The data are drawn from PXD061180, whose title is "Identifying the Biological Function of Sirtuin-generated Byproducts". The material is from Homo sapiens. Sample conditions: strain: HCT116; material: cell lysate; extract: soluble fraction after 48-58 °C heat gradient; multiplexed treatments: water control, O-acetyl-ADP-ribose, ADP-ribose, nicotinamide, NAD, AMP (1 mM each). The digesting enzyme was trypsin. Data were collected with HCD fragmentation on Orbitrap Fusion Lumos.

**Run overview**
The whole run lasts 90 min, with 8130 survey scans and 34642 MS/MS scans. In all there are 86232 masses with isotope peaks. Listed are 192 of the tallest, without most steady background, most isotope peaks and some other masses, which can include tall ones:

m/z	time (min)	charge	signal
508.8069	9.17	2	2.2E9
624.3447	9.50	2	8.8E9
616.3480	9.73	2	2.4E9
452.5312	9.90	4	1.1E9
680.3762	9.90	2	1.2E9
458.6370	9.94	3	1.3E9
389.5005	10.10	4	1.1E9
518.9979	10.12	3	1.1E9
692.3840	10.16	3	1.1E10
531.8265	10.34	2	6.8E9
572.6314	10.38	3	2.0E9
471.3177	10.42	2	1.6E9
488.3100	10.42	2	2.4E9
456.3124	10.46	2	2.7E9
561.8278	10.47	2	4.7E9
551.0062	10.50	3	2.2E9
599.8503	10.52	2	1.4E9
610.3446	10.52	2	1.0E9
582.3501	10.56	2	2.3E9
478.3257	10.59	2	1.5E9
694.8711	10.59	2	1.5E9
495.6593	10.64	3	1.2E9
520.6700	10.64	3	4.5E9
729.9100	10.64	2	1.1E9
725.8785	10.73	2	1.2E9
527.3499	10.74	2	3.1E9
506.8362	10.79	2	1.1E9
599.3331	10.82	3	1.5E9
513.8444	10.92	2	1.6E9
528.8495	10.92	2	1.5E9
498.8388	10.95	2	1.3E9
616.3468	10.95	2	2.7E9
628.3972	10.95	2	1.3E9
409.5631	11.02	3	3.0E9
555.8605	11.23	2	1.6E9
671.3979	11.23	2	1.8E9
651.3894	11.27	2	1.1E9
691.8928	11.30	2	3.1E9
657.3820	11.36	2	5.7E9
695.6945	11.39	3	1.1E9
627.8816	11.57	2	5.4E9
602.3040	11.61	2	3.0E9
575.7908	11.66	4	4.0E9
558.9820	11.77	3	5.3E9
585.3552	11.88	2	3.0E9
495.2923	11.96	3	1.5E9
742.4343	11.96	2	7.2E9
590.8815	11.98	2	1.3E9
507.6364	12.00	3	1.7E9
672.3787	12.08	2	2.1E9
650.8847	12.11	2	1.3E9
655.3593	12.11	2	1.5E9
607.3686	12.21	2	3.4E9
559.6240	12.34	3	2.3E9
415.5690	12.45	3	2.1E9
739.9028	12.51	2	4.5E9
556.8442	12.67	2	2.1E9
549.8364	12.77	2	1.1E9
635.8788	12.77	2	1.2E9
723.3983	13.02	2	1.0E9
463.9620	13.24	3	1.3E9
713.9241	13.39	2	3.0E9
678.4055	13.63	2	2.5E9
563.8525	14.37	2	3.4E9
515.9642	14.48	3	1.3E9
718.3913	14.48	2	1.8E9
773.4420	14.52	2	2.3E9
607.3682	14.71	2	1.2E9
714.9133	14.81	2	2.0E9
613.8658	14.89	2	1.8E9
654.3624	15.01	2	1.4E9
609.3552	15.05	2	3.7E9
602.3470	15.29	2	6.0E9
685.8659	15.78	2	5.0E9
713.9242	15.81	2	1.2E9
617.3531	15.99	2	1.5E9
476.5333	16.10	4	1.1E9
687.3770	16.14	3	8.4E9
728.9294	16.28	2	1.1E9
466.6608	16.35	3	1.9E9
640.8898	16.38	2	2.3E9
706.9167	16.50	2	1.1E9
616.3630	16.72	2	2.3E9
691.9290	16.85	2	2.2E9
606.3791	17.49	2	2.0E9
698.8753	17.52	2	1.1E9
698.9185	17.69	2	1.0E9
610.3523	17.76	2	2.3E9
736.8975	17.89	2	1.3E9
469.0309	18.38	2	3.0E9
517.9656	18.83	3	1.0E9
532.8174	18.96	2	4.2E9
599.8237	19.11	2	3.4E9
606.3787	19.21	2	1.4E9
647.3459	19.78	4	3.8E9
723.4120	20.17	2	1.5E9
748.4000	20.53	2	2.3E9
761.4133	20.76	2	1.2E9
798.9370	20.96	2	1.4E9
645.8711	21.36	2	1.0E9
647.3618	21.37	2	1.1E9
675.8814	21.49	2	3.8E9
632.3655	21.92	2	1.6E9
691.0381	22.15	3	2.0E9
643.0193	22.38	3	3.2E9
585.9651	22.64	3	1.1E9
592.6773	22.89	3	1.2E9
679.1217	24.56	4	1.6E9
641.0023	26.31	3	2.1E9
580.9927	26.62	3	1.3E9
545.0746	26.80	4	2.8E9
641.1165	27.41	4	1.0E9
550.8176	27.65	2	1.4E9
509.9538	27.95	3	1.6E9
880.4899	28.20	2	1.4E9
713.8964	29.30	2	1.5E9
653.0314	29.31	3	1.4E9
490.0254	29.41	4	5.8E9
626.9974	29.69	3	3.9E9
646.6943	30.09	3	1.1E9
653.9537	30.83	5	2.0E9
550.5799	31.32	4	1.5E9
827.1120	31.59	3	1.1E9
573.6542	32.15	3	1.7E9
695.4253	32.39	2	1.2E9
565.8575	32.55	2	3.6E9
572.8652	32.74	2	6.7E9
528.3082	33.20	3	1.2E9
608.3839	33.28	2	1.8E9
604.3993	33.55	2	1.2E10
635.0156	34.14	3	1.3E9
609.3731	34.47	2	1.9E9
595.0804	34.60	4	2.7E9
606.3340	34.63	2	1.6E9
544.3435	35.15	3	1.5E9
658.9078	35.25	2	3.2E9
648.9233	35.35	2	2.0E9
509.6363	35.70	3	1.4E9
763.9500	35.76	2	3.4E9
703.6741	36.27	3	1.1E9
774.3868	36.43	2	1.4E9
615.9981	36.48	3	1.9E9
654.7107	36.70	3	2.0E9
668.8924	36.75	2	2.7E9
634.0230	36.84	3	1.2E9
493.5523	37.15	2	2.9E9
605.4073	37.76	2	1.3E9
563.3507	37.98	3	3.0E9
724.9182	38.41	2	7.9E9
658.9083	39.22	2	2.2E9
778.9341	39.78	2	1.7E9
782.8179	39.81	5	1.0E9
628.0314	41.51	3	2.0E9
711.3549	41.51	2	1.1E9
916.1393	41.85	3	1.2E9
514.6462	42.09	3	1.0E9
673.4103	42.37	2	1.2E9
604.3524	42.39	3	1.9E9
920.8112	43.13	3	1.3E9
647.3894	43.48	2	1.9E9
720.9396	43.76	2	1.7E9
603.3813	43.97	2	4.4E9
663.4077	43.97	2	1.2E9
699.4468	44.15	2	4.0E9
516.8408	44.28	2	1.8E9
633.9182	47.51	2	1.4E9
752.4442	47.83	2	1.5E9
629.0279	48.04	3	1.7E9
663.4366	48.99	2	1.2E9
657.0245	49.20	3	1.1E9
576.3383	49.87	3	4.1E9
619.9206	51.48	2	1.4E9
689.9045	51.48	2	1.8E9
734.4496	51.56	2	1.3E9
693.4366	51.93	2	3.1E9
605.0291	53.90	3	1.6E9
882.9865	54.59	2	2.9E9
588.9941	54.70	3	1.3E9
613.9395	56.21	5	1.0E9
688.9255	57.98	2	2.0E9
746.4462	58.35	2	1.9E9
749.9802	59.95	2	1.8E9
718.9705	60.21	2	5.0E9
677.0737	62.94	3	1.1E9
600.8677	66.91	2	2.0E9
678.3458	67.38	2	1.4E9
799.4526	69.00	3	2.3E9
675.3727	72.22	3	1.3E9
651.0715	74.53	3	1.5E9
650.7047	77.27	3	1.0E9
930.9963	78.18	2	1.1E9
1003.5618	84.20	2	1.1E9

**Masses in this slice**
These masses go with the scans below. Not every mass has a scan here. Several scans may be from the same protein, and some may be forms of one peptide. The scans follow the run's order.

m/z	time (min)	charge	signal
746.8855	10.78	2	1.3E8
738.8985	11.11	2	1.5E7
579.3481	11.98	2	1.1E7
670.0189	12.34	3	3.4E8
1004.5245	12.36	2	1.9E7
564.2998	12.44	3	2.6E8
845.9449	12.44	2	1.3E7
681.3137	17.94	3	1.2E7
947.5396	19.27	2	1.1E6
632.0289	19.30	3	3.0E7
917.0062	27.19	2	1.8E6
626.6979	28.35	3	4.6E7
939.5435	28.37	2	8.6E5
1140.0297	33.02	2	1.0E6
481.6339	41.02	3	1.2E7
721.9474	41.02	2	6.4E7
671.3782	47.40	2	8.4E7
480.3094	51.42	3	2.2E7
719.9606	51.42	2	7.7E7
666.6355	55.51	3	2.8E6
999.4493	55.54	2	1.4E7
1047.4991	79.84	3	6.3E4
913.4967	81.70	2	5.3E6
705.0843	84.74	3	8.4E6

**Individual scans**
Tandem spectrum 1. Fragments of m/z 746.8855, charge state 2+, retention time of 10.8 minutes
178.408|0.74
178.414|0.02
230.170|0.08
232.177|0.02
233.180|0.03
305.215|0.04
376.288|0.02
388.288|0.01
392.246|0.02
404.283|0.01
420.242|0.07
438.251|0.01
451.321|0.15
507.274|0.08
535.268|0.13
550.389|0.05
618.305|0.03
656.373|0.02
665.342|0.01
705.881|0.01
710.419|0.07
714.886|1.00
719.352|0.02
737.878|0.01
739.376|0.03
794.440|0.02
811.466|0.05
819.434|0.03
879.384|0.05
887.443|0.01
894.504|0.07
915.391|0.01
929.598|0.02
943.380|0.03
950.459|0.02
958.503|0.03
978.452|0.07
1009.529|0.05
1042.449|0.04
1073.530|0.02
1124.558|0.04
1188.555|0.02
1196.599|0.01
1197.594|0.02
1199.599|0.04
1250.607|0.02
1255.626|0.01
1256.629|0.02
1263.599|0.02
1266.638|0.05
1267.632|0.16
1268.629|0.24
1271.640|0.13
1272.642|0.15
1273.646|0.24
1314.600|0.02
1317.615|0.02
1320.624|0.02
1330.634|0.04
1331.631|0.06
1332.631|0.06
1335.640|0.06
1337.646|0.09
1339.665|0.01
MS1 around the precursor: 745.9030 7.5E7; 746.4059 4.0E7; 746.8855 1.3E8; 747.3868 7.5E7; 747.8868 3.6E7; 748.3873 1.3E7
Candidates:
  (tmtpro)-DDM(ox)TC(cam)VK(tmtpro), probability 0.99
From: 4-trimethylaminobutyraldehyde dehydrogenase (ALDH9A1, P49189)
Fragment matches:
  714.886 precursor-CH4SO++
  451.321 y1+
  535.268 b2+
  507.274 a2+
  710.419 y3+
  420.242 b1+
  894.504 y5-CH4SO+
  978.452 b6-CH4SO+
  879.384 b5-CH4SO+
  811.466 y4+
  1009.529 y6-CH4SO+
  550.389 y2+
  305.215 tag ion
  1042.449 b6+
  618.305 b3-CH4SO+
  943.380 b5+
  958.503 y5+
  392.246 a1+
  1073.530 y6+
  719.352 b4-CH4SO+
  794.440 y4-NH3+
  737.878 precursor-H2O++
  915.391 a5+

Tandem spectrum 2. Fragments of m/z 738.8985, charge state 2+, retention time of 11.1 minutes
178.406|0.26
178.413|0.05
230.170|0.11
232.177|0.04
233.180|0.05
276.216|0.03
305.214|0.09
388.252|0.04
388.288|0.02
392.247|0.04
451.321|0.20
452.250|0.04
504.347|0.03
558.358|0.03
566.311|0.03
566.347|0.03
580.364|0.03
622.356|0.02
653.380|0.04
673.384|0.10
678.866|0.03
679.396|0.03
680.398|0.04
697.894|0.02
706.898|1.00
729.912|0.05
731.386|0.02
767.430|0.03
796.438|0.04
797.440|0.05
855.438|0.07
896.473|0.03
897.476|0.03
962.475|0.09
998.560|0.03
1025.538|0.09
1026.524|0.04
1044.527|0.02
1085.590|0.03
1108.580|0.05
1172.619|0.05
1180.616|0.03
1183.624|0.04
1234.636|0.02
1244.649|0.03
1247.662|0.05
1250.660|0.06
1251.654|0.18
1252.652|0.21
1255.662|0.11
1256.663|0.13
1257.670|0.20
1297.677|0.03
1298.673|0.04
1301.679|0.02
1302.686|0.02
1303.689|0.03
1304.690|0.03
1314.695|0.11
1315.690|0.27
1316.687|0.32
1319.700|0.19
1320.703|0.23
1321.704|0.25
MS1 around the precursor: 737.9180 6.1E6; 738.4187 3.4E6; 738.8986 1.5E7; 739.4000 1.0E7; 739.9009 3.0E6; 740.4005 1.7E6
Candidates:
  (tmtpro)-M(ox)GIDSSDK(tmtpro), probability 0.90
From: Lysophosphatidic acid phosphatase type 6 (ACP6, Q9NPH0)
Fragment matches:
  706.898 precursor-CH4SO++
  451.321 y1+
  673.384 b4-CH4SO+
  962.475 b7-CH4SO+
  1025.538 y7+
  305.214 tag ion
  855.438 y5+
  452.250 b1+
  653.380 y3+
  566.347 y2+
  558.358 b3-CH4SO+
  622.356 b3+

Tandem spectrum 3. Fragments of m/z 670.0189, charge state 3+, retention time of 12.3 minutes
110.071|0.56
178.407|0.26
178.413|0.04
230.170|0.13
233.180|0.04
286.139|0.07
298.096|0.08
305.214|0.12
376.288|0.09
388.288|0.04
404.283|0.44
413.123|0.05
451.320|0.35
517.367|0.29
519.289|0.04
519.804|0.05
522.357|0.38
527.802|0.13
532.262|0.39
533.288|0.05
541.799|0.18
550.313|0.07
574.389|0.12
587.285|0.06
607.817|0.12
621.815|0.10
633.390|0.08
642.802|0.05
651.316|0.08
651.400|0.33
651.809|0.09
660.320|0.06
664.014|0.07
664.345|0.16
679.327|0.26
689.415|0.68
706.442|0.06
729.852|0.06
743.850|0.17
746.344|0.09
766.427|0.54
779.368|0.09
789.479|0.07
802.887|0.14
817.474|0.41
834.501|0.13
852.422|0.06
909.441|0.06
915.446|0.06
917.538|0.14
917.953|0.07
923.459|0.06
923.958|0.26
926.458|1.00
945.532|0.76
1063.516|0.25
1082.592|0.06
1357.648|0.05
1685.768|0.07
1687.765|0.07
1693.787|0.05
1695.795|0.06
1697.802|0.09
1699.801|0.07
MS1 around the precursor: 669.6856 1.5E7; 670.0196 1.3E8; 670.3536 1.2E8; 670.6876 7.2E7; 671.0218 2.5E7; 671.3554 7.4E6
Candidates:
  (tmtpro)-VLGDQQHC(cam)DEAK(tmtpro), probability 0.99
From: Large ribosomal subunit protein uL1 (RPL10A, P62906)
Fragment matches:
  926.458 y5+
  945.532 b6+
  689.415 b4+
  110.071 Imm-H
  766.427 y4+
  404.283 b1+
  817.474 b5+
  532.262 y6++
  522.357 y2+
  451.320 y1+
  651.400 y3+
  517.367 b2+
  679.327 b9++
  1063.516 y6+
  541.799 b7++
  743.850 b10++
  664.345 precursor-NH3+++
  802.887 y11++
  917.538 a6+
  574.389 b3+
  305.214 tag ion
  621.815 b8++
  376.288 a1+
  779.368 b11++
  651.809 y8-NH3++
  746.344 y10++
  298.096 internal HC(cam)
  633.390 y3-H2O+
  651.316 y8-H2O++
  789.479 a5+
  664.014 precursor-H2O+++
  286.139 internal LGD
  1082.592 b7+
  660.320 y8++
  587.285 y7-H2O++
  413.123 internal HC(cam)D
  533.288 b7-NH3++
  1357.648 b9+

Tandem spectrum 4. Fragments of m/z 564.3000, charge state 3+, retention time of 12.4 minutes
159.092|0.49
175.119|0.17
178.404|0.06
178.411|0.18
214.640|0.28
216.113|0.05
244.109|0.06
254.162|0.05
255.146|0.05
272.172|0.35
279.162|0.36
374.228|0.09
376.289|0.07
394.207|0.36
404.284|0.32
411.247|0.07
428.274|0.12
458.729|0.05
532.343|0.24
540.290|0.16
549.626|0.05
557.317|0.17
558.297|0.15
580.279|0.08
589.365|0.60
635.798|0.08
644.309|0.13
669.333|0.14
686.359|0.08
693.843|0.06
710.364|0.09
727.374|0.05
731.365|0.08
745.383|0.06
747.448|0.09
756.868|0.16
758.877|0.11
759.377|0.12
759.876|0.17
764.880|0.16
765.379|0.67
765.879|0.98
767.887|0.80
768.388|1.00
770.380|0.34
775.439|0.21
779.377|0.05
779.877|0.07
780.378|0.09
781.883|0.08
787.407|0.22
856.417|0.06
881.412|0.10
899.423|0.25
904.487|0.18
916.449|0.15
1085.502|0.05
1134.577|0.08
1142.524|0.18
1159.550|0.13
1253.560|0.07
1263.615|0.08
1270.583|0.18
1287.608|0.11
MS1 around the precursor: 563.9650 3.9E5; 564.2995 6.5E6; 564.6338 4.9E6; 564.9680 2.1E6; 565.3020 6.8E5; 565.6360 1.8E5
Candidates:
  (tmtpro)-VQGWETEERPR, probability 0.99
From: Peroxiredoxin-4 (PRDX4, Q13162)
Fragment matches:
  589.365 b3+
  159.092 Imm-W
  279.162 y4++
  394.207 y6++
  272.172 y2+
  770.380 y6-NH3+
  404.284 b1+
  214.640 y3++
  899.423 y7-NH3+
  532.343 b2+
  787.407 y6+
  775.439 b4+
  1142.524 y9-NH3+
  904.487 b5+
  1270.583 y10-NH3+
  557.317 y4+
  175.119 y1+
  540.290 y4-NH3+
  916.449 y7+
  558.297 precursor-H2O+++
  669.333 y5-NH3+
  1159.550 y9+
  644.309 y10++
  428.274 y3+
  1287.608 y10+
  710.364 b9++
  747.448 a4+
  1263.615 b8+
  580.279 y9++
  686.359 y5+
  635.798 y10-NH3++
  1134.577 b7+
  411.247 y3-NH3+
  376.289 a1+
  244.109 internal GW
  216.113 internal GW-CO
  255.146 y2-NH3+
  458.729 y7++
  1085.502 y8-NH3+
  254.162 y2-H2O+

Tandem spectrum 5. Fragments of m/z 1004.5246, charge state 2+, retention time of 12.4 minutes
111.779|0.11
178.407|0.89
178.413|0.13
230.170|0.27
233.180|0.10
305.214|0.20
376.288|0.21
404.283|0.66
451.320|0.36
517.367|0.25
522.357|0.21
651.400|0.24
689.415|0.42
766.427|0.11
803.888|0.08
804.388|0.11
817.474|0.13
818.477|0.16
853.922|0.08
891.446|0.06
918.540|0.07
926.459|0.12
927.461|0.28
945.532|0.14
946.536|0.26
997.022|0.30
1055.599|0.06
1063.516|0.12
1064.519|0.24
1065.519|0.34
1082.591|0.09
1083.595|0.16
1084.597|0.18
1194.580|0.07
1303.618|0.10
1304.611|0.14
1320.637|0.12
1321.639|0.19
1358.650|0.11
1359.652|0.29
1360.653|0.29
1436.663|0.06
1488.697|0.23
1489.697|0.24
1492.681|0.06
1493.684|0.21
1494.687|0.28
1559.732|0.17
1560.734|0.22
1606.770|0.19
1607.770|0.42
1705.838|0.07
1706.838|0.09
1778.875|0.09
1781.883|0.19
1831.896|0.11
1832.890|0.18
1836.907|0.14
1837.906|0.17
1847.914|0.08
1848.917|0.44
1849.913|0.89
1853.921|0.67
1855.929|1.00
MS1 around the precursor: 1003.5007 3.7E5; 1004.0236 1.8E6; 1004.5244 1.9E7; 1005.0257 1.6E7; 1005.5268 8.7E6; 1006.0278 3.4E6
The same neutral mass as scan 3, in a different charge state and at about the same time. Shared peaks include that scan's b6+, b7+, y1+, y2+, y3+, y4+, y5+ and y6+.
Candidates:
  (tmtpro)-VLGDQQHC(cam)DEAK(tmtpro), probability 0.99
From: Large ribosomal subunit protein uL1 (RPL10A, P62906)
Fragment matches:
  404.283 b1+
  689.415 b4+
  451.320 y1+
  517.367 b2+
  651.400 y3+
  522.357 y2+
  376.288 a1+
  305.214 tag ion
  945.532 b6+
  817.474 b5+
  926.459 y5+
  1063.516 y6+
  766.427 y4+
  1082.591 b7+

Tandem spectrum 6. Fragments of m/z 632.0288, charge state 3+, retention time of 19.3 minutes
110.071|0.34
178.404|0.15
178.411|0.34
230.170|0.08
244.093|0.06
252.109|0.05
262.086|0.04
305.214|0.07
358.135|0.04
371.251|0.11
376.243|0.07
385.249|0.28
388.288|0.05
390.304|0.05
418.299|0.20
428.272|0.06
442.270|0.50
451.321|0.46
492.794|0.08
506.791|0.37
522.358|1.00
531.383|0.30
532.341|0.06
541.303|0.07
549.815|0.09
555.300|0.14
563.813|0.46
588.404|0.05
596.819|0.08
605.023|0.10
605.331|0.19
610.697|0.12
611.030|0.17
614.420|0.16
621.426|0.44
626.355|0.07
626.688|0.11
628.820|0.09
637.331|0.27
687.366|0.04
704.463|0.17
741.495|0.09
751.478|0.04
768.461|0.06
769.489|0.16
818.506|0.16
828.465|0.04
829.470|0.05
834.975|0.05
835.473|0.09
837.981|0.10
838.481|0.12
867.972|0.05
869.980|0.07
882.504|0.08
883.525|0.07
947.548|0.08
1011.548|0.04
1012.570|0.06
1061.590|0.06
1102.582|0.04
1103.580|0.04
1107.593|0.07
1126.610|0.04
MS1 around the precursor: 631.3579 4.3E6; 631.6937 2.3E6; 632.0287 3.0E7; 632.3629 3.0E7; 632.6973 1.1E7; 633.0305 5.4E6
Candidates:
  (tmtpro)-LLTHNENM(ox)VAK(tmtpro), probability 0.99
From: Large ribosomal subunit protein uL1 (RPL10A, P62906)
Fragment matches:
  522.358 y2+
  442.270 b5++
  451.321 y1+
  563.813 b7++
  621.426 y3+
  506.791 b6++
  110.071 Imm-H
  531.383 b2+
  385.249 b4++
  637.331 b8++
  418.299 b1+
  611.030 precursor-CH4SO+++ 13C
  704.463 y4-CH4SO+
  818.506 y5-CH4SO+
  614.420 b3-H2O+
  769.489 b4+
  555.300 b7-NH3++
  610.697 precursor-CH4SO+++
  626.688 precursor-NH3+++ 13C
  741.495 a4+
  628.820 b8-NH3++
  882.504 y5+
  947.548 y6-CH4SO+
  883.525 b5+
  376.243 b4-H2O++
  626.355 precursor-NH3+++
  305.214 tag ion
  1012.570 b6+
  1061.590 y7-CH4SO+
  244.093 internal NE
  768.461 y4+
  252.109 internal HN
  390.304 a1+
  1126.610 b7+
  1011.548 y6+
  262.086 internal NM(ox)
  751.478 b4-H2O+
  358.135 internal NEN

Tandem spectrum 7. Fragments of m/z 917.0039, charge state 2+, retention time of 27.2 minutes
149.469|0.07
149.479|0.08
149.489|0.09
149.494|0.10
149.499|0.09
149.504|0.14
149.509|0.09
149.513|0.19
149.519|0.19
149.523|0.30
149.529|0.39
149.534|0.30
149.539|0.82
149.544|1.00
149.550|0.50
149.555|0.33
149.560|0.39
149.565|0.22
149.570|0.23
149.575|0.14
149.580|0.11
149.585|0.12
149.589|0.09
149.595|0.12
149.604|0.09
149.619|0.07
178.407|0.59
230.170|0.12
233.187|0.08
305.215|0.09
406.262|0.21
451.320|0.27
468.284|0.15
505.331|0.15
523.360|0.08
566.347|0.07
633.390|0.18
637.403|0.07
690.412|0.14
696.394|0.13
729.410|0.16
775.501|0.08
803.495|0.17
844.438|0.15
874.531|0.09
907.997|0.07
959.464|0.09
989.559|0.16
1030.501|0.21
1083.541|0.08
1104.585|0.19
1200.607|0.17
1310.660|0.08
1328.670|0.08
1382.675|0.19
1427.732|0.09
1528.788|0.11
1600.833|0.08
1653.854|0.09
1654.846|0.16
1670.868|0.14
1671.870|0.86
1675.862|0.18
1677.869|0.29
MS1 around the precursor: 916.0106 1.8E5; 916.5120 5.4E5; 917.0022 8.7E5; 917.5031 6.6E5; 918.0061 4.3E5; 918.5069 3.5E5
Candidates:
  (tmtpro)-TVQGIADDYDK(tmtpro), probability 0.90
From: Eukaryotic translation initiation factor 1 (EIF1, P41567) (or a close relative)
Fragment matches:
  451.320 y1+
  406.262 b1+
  1030.501 y6+
  1104.585 b8+
  1382.675 b10+
  633.390 b3+
  1200.607 y8+
  803.495 b5+
  989.559 b7+
  729.410 y3+
  505.331 b2+
  844.438 y4+
  690.412 b4+
  874.531 b6+
  959.464 y5+
  305.215 tag ion
  1427.732 y10+
  1310.660 y9-H2O+
  775.501 a5+
  1328.670 y9+
  566.347 y2+
  907.997 precursor-H2O++

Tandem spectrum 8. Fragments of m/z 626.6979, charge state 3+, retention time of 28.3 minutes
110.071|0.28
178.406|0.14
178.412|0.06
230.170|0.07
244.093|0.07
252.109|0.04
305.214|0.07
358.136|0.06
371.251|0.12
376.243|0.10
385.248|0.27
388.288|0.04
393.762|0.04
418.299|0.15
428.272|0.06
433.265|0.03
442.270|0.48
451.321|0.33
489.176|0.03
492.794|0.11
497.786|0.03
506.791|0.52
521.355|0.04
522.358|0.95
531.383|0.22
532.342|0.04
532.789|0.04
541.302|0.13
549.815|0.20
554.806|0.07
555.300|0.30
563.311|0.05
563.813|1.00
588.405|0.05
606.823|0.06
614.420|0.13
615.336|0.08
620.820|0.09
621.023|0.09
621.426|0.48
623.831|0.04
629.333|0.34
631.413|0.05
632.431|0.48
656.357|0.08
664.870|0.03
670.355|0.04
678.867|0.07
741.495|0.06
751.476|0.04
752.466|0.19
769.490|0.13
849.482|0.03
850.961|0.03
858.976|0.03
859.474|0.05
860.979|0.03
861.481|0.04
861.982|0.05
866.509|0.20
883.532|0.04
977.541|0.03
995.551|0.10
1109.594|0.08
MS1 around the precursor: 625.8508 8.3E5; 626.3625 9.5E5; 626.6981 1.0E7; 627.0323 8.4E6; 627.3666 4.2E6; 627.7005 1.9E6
Compared with scan 6, this peptide measures about 15.99 Da lighter. Shared peaks include scan 6's b4++, b5+, b5++, b6++, b7++, y1+, y2+ and y3+. Shifted by that mass, divided by the ion's charge: that scan's b8++ to 629.333, y4+ to 752.466, y5+ to 866.509, y6+ to 995.551.
Candidates:
  (tmtpro)-LLTHNENMVAK(tmtpro), probability 0.99
From: Large ribosomal subunit protein uL1 (RPL10A, P62906)
Fragment matches:
  563.813 b7++
  522.358 y2+
  506.791 b6++
  621.426 y3+
  442.270 b5++
  632.431 b3+
  629.333 b8++
  451.321 y1+
  555.300 y7++
  110.071 Imm-H
  385.248 b4++
  531.383 b2+
  866.509 y5+
  752.466 y4+
  418.299 b1+
  769.490 b4+
  614.420 b3-H2O+
  995.551 y6+
  376.243 b4-H2O++
  620.820 b8-NH3++
  621.023 precursor-NH3+++
  1109.594 y7+
  554.806 b7-H2O++
  244.093 internal NE
  305.214 tag ion
  678.867 b9++
  741.495 a4+
  358.136 internal NEN
  252.109 internal HN
  670.355 b9-NH3++
  623.831 y8++
  751.476 b4-H2O+
  883.532 b5+
  497.786 b6-H2O++
  977.541 y6-H2O+
  489.176 internal NENM
  433.265 b5-H2O++
  849.482 y5-NH3+

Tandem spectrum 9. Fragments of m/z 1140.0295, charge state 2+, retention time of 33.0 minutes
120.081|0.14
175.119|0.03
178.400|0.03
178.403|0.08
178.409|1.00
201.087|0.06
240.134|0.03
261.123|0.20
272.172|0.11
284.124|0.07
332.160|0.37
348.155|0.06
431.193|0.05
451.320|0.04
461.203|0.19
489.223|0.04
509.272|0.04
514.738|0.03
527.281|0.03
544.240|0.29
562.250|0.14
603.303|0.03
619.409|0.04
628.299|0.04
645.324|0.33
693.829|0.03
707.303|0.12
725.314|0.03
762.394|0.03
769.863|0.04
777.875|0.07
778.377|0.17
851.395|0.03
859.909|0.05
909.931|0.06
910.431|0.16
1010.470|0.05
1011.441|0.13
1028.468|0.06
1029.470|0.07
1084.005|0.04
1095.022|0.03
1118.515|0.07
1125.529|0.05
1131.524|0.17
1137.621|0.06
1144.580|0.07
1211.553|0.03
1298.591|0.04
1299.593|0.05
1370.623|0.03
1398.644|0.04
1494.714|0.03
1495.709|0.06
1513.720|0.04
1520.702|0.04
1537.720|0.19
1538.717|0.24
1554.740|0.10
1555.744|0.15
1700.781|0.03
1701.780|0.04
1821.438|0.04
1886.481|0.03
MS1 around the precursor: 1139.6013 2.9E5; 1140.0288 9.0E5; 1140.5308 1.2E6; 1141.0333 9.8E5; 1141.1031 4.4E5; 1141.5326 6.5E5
Candidates:
  (ac)-AFAETYPAASSLPNGDC(cam)GRPR, probability 0.99
From: Adenylosuccinate synthetase isozyme 2 (ADSS2, P30520)
Fragment matches:
  332.160 b3+
  645.324 y5+
  544.240 b5-H2O+
  1538.717 y15-NH3+ 13C
  261.123 b2+
  461.203 b4+
  1537.720 y15-NH3+
  1131.524 precursor-NH3++
  1555.744 y15+ 13C
  120.081 Imm-F
  562.250 b5+
  1011.441 y9-NH3+
  707.303 b6-H2O+
  272.172 y2+
  1554.740 y15+
  777.875 y15++
  1029.470 y9+ 13C
  1028.468 y9+
  348.155 internal FAE
  909.931 y17++
  201.087 internal AE
  1299.593 y12-NH3+ 13C
  1701.780 y16-NH3+ 13C
  628.299 y5-NH3+
  1298.591 y12-NH3+
  175.119 y1+
  725.314 b6+
  693.829 y13++
  1700.781 y16-NH3+
  1211.553 y11-NH3+
  527.281 internal PAASSL
  240.134 internal PAA

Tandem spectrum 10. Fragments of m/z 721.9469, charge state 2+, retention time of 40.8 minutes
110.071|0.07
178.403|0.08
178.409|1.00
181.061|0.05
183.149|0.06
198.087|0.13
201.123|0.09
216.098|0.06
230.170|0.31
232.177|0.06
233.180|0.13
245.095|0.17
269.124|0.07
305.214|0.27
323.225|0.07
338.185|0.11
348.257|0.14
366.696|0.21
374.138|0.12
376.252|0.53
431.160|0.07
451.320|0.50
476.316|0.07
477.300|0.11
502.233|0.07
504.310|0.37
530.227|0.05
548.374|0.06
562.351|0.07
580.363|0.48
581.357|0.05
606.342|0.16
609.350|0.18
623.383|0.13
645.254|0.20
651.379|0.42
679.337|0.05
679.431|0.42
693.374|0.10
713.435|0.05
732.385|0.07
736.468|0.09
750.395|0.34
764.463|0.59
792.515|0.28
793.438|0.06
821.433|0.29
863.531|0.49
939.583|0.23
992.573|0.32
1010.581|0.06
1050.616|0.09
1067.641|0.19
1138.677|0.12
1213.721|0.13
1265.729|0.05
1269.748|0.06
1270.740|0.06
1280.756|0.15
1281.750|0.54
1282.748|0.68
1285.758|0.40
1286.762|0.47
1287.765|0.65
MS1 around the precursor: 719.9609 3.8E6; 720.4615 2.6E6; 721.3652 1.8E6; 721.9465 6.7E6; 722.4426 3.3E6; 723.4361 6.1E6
Candidates:
  (tmtpro)-AQFLVEK(tmtpro), probability 0.99
From: Prohibitin-2 (PHB2, Q99623)
Fragment matches:
  764.463 b4+
  376.252 b1+
  451.320 y1+
  863.531 b5+
  580.363 y2+
  679.431 y3+
  651.379 b3+
  504.310 b2+
  992.573 b6+
  792.515 y4+
  305.214 tag ion
  939.583 y5+
  1067.641 y6+
  348.257 a1+
  623.383 a3+
  1050.616 y6-NH3+
  736.468 a4+
  562.351 y2-H2O+
  476.316 a2+
  713.435 precursor-NH3++

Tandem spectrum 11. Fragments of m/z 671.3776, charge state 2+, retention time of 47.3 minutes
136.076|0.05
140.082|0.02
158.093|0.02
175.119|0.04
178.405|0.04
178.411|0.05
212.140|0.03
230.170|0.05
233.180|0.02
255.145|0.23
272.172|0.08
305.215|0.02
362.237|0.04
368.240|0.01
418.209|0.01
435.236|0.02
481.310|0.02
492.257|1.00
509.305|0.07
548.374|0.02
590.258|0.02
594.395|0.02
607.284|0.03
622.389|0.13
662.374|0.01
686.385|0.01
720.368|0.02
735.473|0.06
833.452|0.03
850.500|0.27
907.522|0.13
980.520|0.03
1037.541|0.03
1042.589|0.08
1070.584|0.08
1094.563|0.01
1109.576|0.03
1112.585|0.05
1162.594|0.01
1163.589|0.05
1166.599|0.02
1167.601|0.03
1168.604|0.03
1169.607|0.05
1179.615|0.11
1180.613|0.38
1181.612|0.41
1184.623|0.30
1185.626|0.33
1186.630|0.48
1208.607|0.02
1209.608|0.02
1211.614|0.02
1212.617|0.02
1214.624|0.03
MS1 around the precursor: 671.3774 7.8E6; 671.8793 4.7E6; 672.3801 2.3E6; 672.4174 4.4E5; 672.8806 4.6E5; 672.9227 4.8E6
Candidates:
  (tmtpro)-GFLIDGYPR, probability 0.99
From: Adenylate kinase isoenzyme 5 (AK5, Q9Y6K8) (or a close relative)
Fragment matches:
  492.257 y4+
  850.500 b5+
  255.145 y2-NH3+
  622.389 b3+
  907.522 b6+
  272.172 y2+
  1070.584 b7+
  1042.589 a7+
  509.305 b2+
  735.473 b4+
  136.076 Imm-Y
  175.119 y1+
  362.237 b1+
  833.452 y7+
  607.284 y5+
  980.520 y8+
  720.368 y6+
  481.310 a2+
  590.258 y5-NH3+
  305.215 tag ion
  594.395 a3+
  158.093 y1-NH3+
  435.236 y3+
  418.209 y3-NH3+
  662.374 precursor-H2O++

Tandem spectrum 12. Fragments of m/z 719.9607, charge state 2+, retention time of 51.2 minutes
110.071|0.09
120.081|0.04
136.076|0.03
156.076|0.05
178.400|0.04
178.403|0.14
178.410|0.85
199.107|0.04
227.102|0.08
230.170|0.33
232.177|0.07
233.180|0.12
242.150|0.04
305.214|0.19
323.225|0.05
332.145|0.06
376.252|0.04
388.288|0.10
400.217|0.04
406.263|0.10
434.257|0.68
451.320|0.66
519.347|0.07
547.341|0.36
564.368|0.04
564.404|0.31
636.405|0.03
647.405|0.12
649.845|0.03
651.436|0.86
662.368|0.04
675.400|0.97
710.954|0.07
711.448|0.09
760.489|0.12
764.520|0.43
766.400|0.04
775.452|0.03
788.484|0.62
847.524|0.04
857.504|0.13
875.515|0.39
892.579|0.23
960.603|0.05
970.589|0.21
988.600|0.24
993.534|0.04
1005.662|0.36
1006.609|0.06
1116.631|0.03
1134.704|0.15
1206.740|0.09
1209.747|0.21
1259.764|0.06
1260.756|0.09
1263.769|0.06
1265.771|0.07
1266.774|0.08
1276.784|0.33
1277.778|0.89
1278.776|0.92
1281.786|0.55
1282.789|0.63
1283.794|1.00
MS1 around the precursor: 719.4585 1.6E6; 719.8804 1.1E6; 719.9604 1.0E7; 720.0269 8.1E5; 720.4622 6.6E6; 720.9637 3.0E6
Candidates:
  (tmtpro)-ELQISLK(tmtpro), probability 0.99
From: Large ribosomal subunit protein uL1 (RPL10A, P62906) (or a close relative)
Fragment matches:
  675.400 b3+
  651.436 y3+
  434.257 b1+
  451.320 y1+
  788.484 b4+
  764.520 y4+
  875.515 b5+
  1005.662 y6+
  547.341 b2+
  564.404 y2+
  988.600 b6+
  892.579 y5+
  970.589 b6-H2O+
  305.214 tag ion
  857.504 b5-H2O+
  760.489 a4+
  647.405 a3+
  406.263 a1+
  711.448 precursor-NH3++
  519.347 a2+
  710.954 precursor-H2O++
  960.603 a6+
  242.150 internal LQ
  847.524 a5+

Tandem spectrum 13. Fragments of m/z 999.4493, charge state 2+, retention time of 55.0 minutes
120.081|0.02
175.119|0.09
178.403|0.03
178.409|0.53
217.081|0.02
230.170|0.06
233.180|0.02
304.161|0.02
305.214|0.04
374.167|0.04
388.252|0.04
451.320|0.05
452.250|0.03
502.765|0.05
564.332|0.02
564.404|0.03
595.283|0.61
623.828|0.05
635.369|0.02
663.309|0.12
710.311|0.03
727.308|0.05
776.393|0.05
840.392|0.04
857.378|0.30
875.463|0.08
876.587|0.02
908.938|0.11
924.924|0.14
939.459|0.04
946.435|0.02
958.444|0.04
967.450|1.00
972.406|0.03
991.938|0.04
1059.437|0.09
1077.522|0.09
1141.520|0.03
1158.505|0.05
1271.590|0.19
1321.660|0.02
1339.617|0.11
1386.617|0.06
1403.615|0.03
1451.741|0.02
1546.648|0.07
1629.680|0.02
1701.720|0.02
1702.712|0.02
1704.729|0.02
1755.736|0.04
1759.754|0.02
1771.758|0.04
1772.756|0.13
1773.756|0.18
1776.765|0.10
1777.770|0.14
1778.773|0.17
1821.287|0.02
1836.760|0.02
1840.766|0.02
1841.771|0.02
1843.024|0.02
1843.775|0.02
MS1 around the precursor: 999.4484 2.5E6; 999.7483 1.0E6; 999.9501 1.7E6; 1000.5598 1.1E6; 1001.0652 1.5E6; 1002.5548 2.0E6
Candidates:
  (tmtpro)-M(ox)C(cam)DLVSDFDGFSER, probability 0.99
From: Adenylosuccinate synthetase isozyme 2 (ADSS2, P30520)
Fragment matches:
  967.450 precursor-CH4SO++
  595.283 y5+
  857.378 y7+
  1271.590 y11+
  663.309 b3-CH4SO+
  1339.617 b9-CH4SO+
  1077.522 b7-CH4SO+
  1059.437 y9+
  175.119 y1+
  875.463 b5-CH4SO+
  1546.648 y13+
  1386.617 y12+
  1158.505 y10+
  776.393 b4-CH4SO+
  727.308 b3+
  939.459 b5+
  840.392 b4+
  374.167 y3-NH3+
  305.214 tag ion
  1403.615 b9+
  1141.520 b7+
  972.406 y8+
  452.250 b1+
  710.311 y6+
  120.081 Imm-F
  304.161 y2+

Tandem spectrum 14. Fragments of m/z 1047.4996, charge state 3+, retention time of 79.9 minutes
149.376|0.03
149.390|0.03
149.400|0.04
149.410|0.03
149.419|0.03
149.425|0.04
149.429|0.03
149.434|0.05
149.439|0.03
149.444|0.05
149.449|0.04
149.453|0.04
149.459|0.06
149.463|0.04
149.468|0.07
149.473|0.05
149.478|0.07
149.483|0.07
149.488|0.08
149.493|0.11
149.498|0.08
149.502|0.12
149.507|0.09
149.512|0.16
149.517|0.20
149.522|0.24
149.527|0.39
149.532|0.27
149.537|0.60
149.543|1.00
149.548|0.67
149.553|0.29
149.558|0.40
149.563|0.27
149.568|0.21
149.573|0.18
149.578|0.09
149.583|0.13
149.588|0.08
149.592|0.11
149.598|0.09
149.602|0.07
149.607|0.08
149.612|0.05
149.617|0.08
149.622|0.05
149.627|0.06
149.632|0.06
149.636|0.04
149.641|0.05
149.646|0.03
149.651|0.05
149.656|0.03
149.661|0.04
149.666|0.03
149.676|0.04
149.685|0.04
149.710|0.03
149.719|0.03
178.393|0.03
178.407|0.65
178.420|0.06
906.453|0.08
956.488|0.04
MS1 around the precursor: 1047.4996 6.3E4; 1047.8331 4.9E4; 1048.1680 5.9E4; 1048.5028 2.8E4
Candidates:
  (tmtpro)-EGPIIIHTDEADSEVLYPNYQSC(cam)W, probability 0.60
From: Lysophosphatidic acid phosphatase type 6 (ACP6, Q9NPH0), if the peptide is right
Fragment matches:
  906.453 b14++

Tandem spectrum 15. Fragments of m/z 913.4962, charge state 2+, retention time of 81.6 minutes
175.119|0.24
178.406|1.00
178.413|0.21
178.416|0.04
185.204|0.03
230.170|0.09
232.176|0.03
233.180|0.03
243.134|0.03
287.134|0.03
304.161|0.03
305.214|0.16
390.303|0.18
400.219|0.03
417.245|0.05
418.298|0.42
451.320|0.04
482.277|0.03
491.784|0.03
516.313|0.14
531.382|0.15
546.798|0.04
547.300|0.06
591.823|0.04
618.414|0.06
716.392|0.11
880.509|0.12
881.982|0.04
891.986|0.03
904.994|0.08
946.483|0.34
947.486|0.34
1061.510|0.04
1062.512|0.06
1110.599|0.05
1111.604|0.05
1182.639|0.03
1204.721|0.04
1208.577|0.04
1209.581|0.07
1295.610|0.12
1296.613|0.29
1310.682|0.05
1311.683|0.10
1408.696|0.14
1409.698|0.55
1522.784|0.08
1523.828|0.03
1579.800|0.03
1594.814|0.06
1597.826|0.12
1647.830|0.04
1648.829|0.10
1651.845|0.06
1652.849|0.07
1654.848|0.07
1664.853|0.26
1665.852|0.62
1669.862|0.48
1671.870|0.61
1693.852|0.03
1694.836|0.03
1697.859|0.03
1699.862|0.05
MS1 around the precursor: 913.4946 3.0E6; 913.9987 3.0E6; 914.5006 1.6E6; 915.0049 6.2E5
Candidates:
  (tmtpro)-ILSFDTEAEVLER, probability 0.99
From: 4-trimethylaminobutyraldehyde dehydrogenase (ALDH9A1, P49189)
Fragment matches:
  418.298 b1+
  947.486 y8+ 13C
  946.483 y8+
  175.119 y1+
  390.303 a1+
  305.214 tag ion
  531.382 b2+
  1408.696 y12+
  516.313 y4+
  1295.610 y11+
  880.509 b5+
  716.392 y6+
  618.414 b3+
  1111.604 b7+ 13C
  1310.682 b9+
  1110.599 b7+
  417.245 y3+
  1208.577 y10+
  1061.510 y9+
  287.134 y2-NH3+
  400.219 y3-NH3+
  304.161 y2+

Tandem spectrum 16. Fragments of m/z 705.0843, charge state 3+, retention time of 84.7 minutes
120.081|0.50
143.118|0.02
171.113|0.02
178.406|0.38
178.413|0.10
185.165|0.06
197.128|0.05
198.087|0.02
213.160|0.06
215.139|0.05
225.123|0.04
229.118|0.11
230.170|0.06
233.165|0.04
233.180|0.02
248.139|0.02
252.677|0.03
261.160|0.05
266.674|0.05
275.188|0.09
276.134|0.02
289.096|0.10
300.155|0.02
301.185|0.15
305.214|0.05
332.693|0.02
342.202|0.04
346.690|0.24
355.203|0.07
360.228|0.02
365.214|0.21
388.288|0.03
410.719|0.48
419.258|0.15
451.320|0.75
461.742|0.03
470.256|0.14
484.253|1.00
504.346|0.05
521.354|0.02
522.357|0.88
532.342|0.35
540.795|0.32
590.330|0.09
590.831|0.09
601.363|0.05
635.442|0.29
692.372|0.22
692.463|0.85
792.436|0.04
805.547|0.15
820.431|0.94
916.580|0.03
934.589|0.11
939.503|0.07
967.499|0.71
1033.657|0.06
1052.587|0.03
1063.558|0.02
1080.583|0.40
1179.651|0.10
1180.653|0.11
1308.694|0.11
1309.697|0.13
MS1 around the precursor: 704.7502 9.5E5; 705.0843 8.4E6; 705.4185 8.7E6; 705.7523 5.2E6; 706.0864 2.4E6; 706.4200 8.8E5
Candidates:
  (tmtpro)-NIC(cam)QFLVEIGLAK(tmtpro), probability 0.99
From: Eukaryotic translation initiation factor 1 (EIF1, P41567)
Fragment matches:
  820.431 b4+
  522.357 y2+
  692.463 y4+
  451.320 y1+
  967.499 b5+
  120.081 Imm-F
  1080.583 b6+
  532.342 b2+
  635.442 y3+
  692.372 b3+
  419.258 b1+
  805.547 y5+
  1309.697 b8+ 13C
  229.118 internal VE
  1308.694 b8+
  1180.653 b7+ 13C
  934.589 y6+
  1179.651 b7+
  289.096 internal C(cam)Q
  939.503 a5+
  213.160 internal LV
  185.165 internal LV-CO
  1033.657 y7+
  305.214 tag ion
  504.346 a2+
  261.160 internal FL
  342.202 internal LVE
  233.165 internal FL-CO
  792.436 a4+
  1052.587 a6+
  916.580 y6-H2O+
  1063.558 b6-NH3+
  300.155 internal EIG
  248.139 internal QF-CO
  360.228 internal FLV
  171.113 internal IG
  276.134 internal QF
  143.118 internal IG-CO

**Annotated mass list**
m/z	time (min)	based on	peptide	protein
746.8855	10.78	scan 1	(tmtpro)-DDM(ox)TC(cam)VK(tmtpro)	ALDH9A1
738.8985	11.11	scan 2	(tmtpro)-M(ox)GIDSSDK(tmtpro)	ACP6
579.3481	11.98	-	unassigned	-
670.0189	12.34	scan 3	(tmtpro)-VLGDQQHC(cam)DEAK(tmtpro)	RPL10A
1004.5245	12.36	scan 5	(tmtpro)-VLGDQQHC(cam)DEAK(tmtpro)	RPL10A
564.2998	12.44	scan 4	(tmtpro)-VQGWETEERPR	PRDX4
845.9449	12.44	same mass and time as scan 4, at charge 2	(tmtpro)-VQGWETEERPR	PRDX4
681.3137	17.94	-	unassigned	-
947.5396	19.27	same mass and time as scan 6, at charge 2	(tmtpro)-LLTHNENM(ox)VAK(tmtpro)	RPL10A
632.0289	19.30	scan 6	(tmtpro)-LLTHNENM(ox)VAK(tmtpro)	RPL10A
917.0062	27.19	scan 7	(tmtpro)-TVQGIADDYDK(tmtpro)	EIF1 (or a close relative)
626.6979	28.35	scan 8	(tmtpro)-LLTHNENMVAK(tmtpro)	RPL10A
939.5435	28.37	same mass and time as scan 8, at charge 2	(tmtpro)-LLTHNENMVAK(tmtpro)	RPL10A
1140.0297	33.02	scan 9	(ac)-AFAETYPAASSLPNGDC(cam)GRPR	ADSS2
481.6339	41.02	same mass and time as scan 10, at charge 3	(tmtpro)-AQFLVEK(tmtpro)	PHB2
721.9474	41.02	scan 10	(tmtpro)-AQFLVEK(tmtpro)	PHB2
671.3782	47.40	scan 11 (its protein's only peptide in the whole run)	(tmtpro)-GFLIDGYPR	AK5 (or a close relative) (rests on one peptide)
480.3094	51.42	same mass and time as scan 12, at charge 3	(tmtpro)-ELQISLK(tmtpro)	RPL10A (or a close relative)
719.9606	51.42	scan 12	(tmtpro)-ELQISLK(tmtpro)	RPL10A (or a close relative)
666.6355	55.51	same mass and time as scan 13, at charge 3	(tmtpro)-M(ox)C(cam)DLVSDFDGFSER	ADSS2
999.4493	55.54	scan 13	(tmtpro)-M(ox)C(cam)DLVSDFDGFSER	ADSS2
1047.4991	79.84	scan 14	(tmtpro)-EGPIIIHTDEADSEVLYPNYQSC(cam)W (uncertain)	ACP6, if the peptide is right
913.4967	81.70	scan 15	(tmtpro)-ILSFDTEAEVLER	ALDH9A1
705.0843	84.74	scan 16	(tmtpro)-NIC(cam)QFLVEIGLAK(tmtpro)	EIF1

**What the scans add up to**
- Scans 1 and 15: 2 peptides of 4-trimethylaminobutyraldehyde dehydrogenase (ALDH9A1, P49189). These scans cover residues 383-389 and 399-411 of its 494 residues.
- Scans 3, 5, 6, 8 and 12: 3 peptides of Large ribosomal subunit protein uL1 (RPL10A, P62906). These scans cover residues 33-39, 67-78 and 137-147 of its 217 residues. 1 of the peptides could also come from a close relative.
- Scans 7 and 16: 2 peptides of Eukaryotic translation initiation factor 1 (EIF1, P41567). These scans cover residues 46-56 and 92-104 of its 113 residues. 1 of the peptides could also come from a close relative.
- Scans 9 and 13: 2 peptides of Adenylosuccinate synthetase isozyme 2 (ADSS2, P30520). These scans cover residues 2-22 and 181-194 of its 456 residues.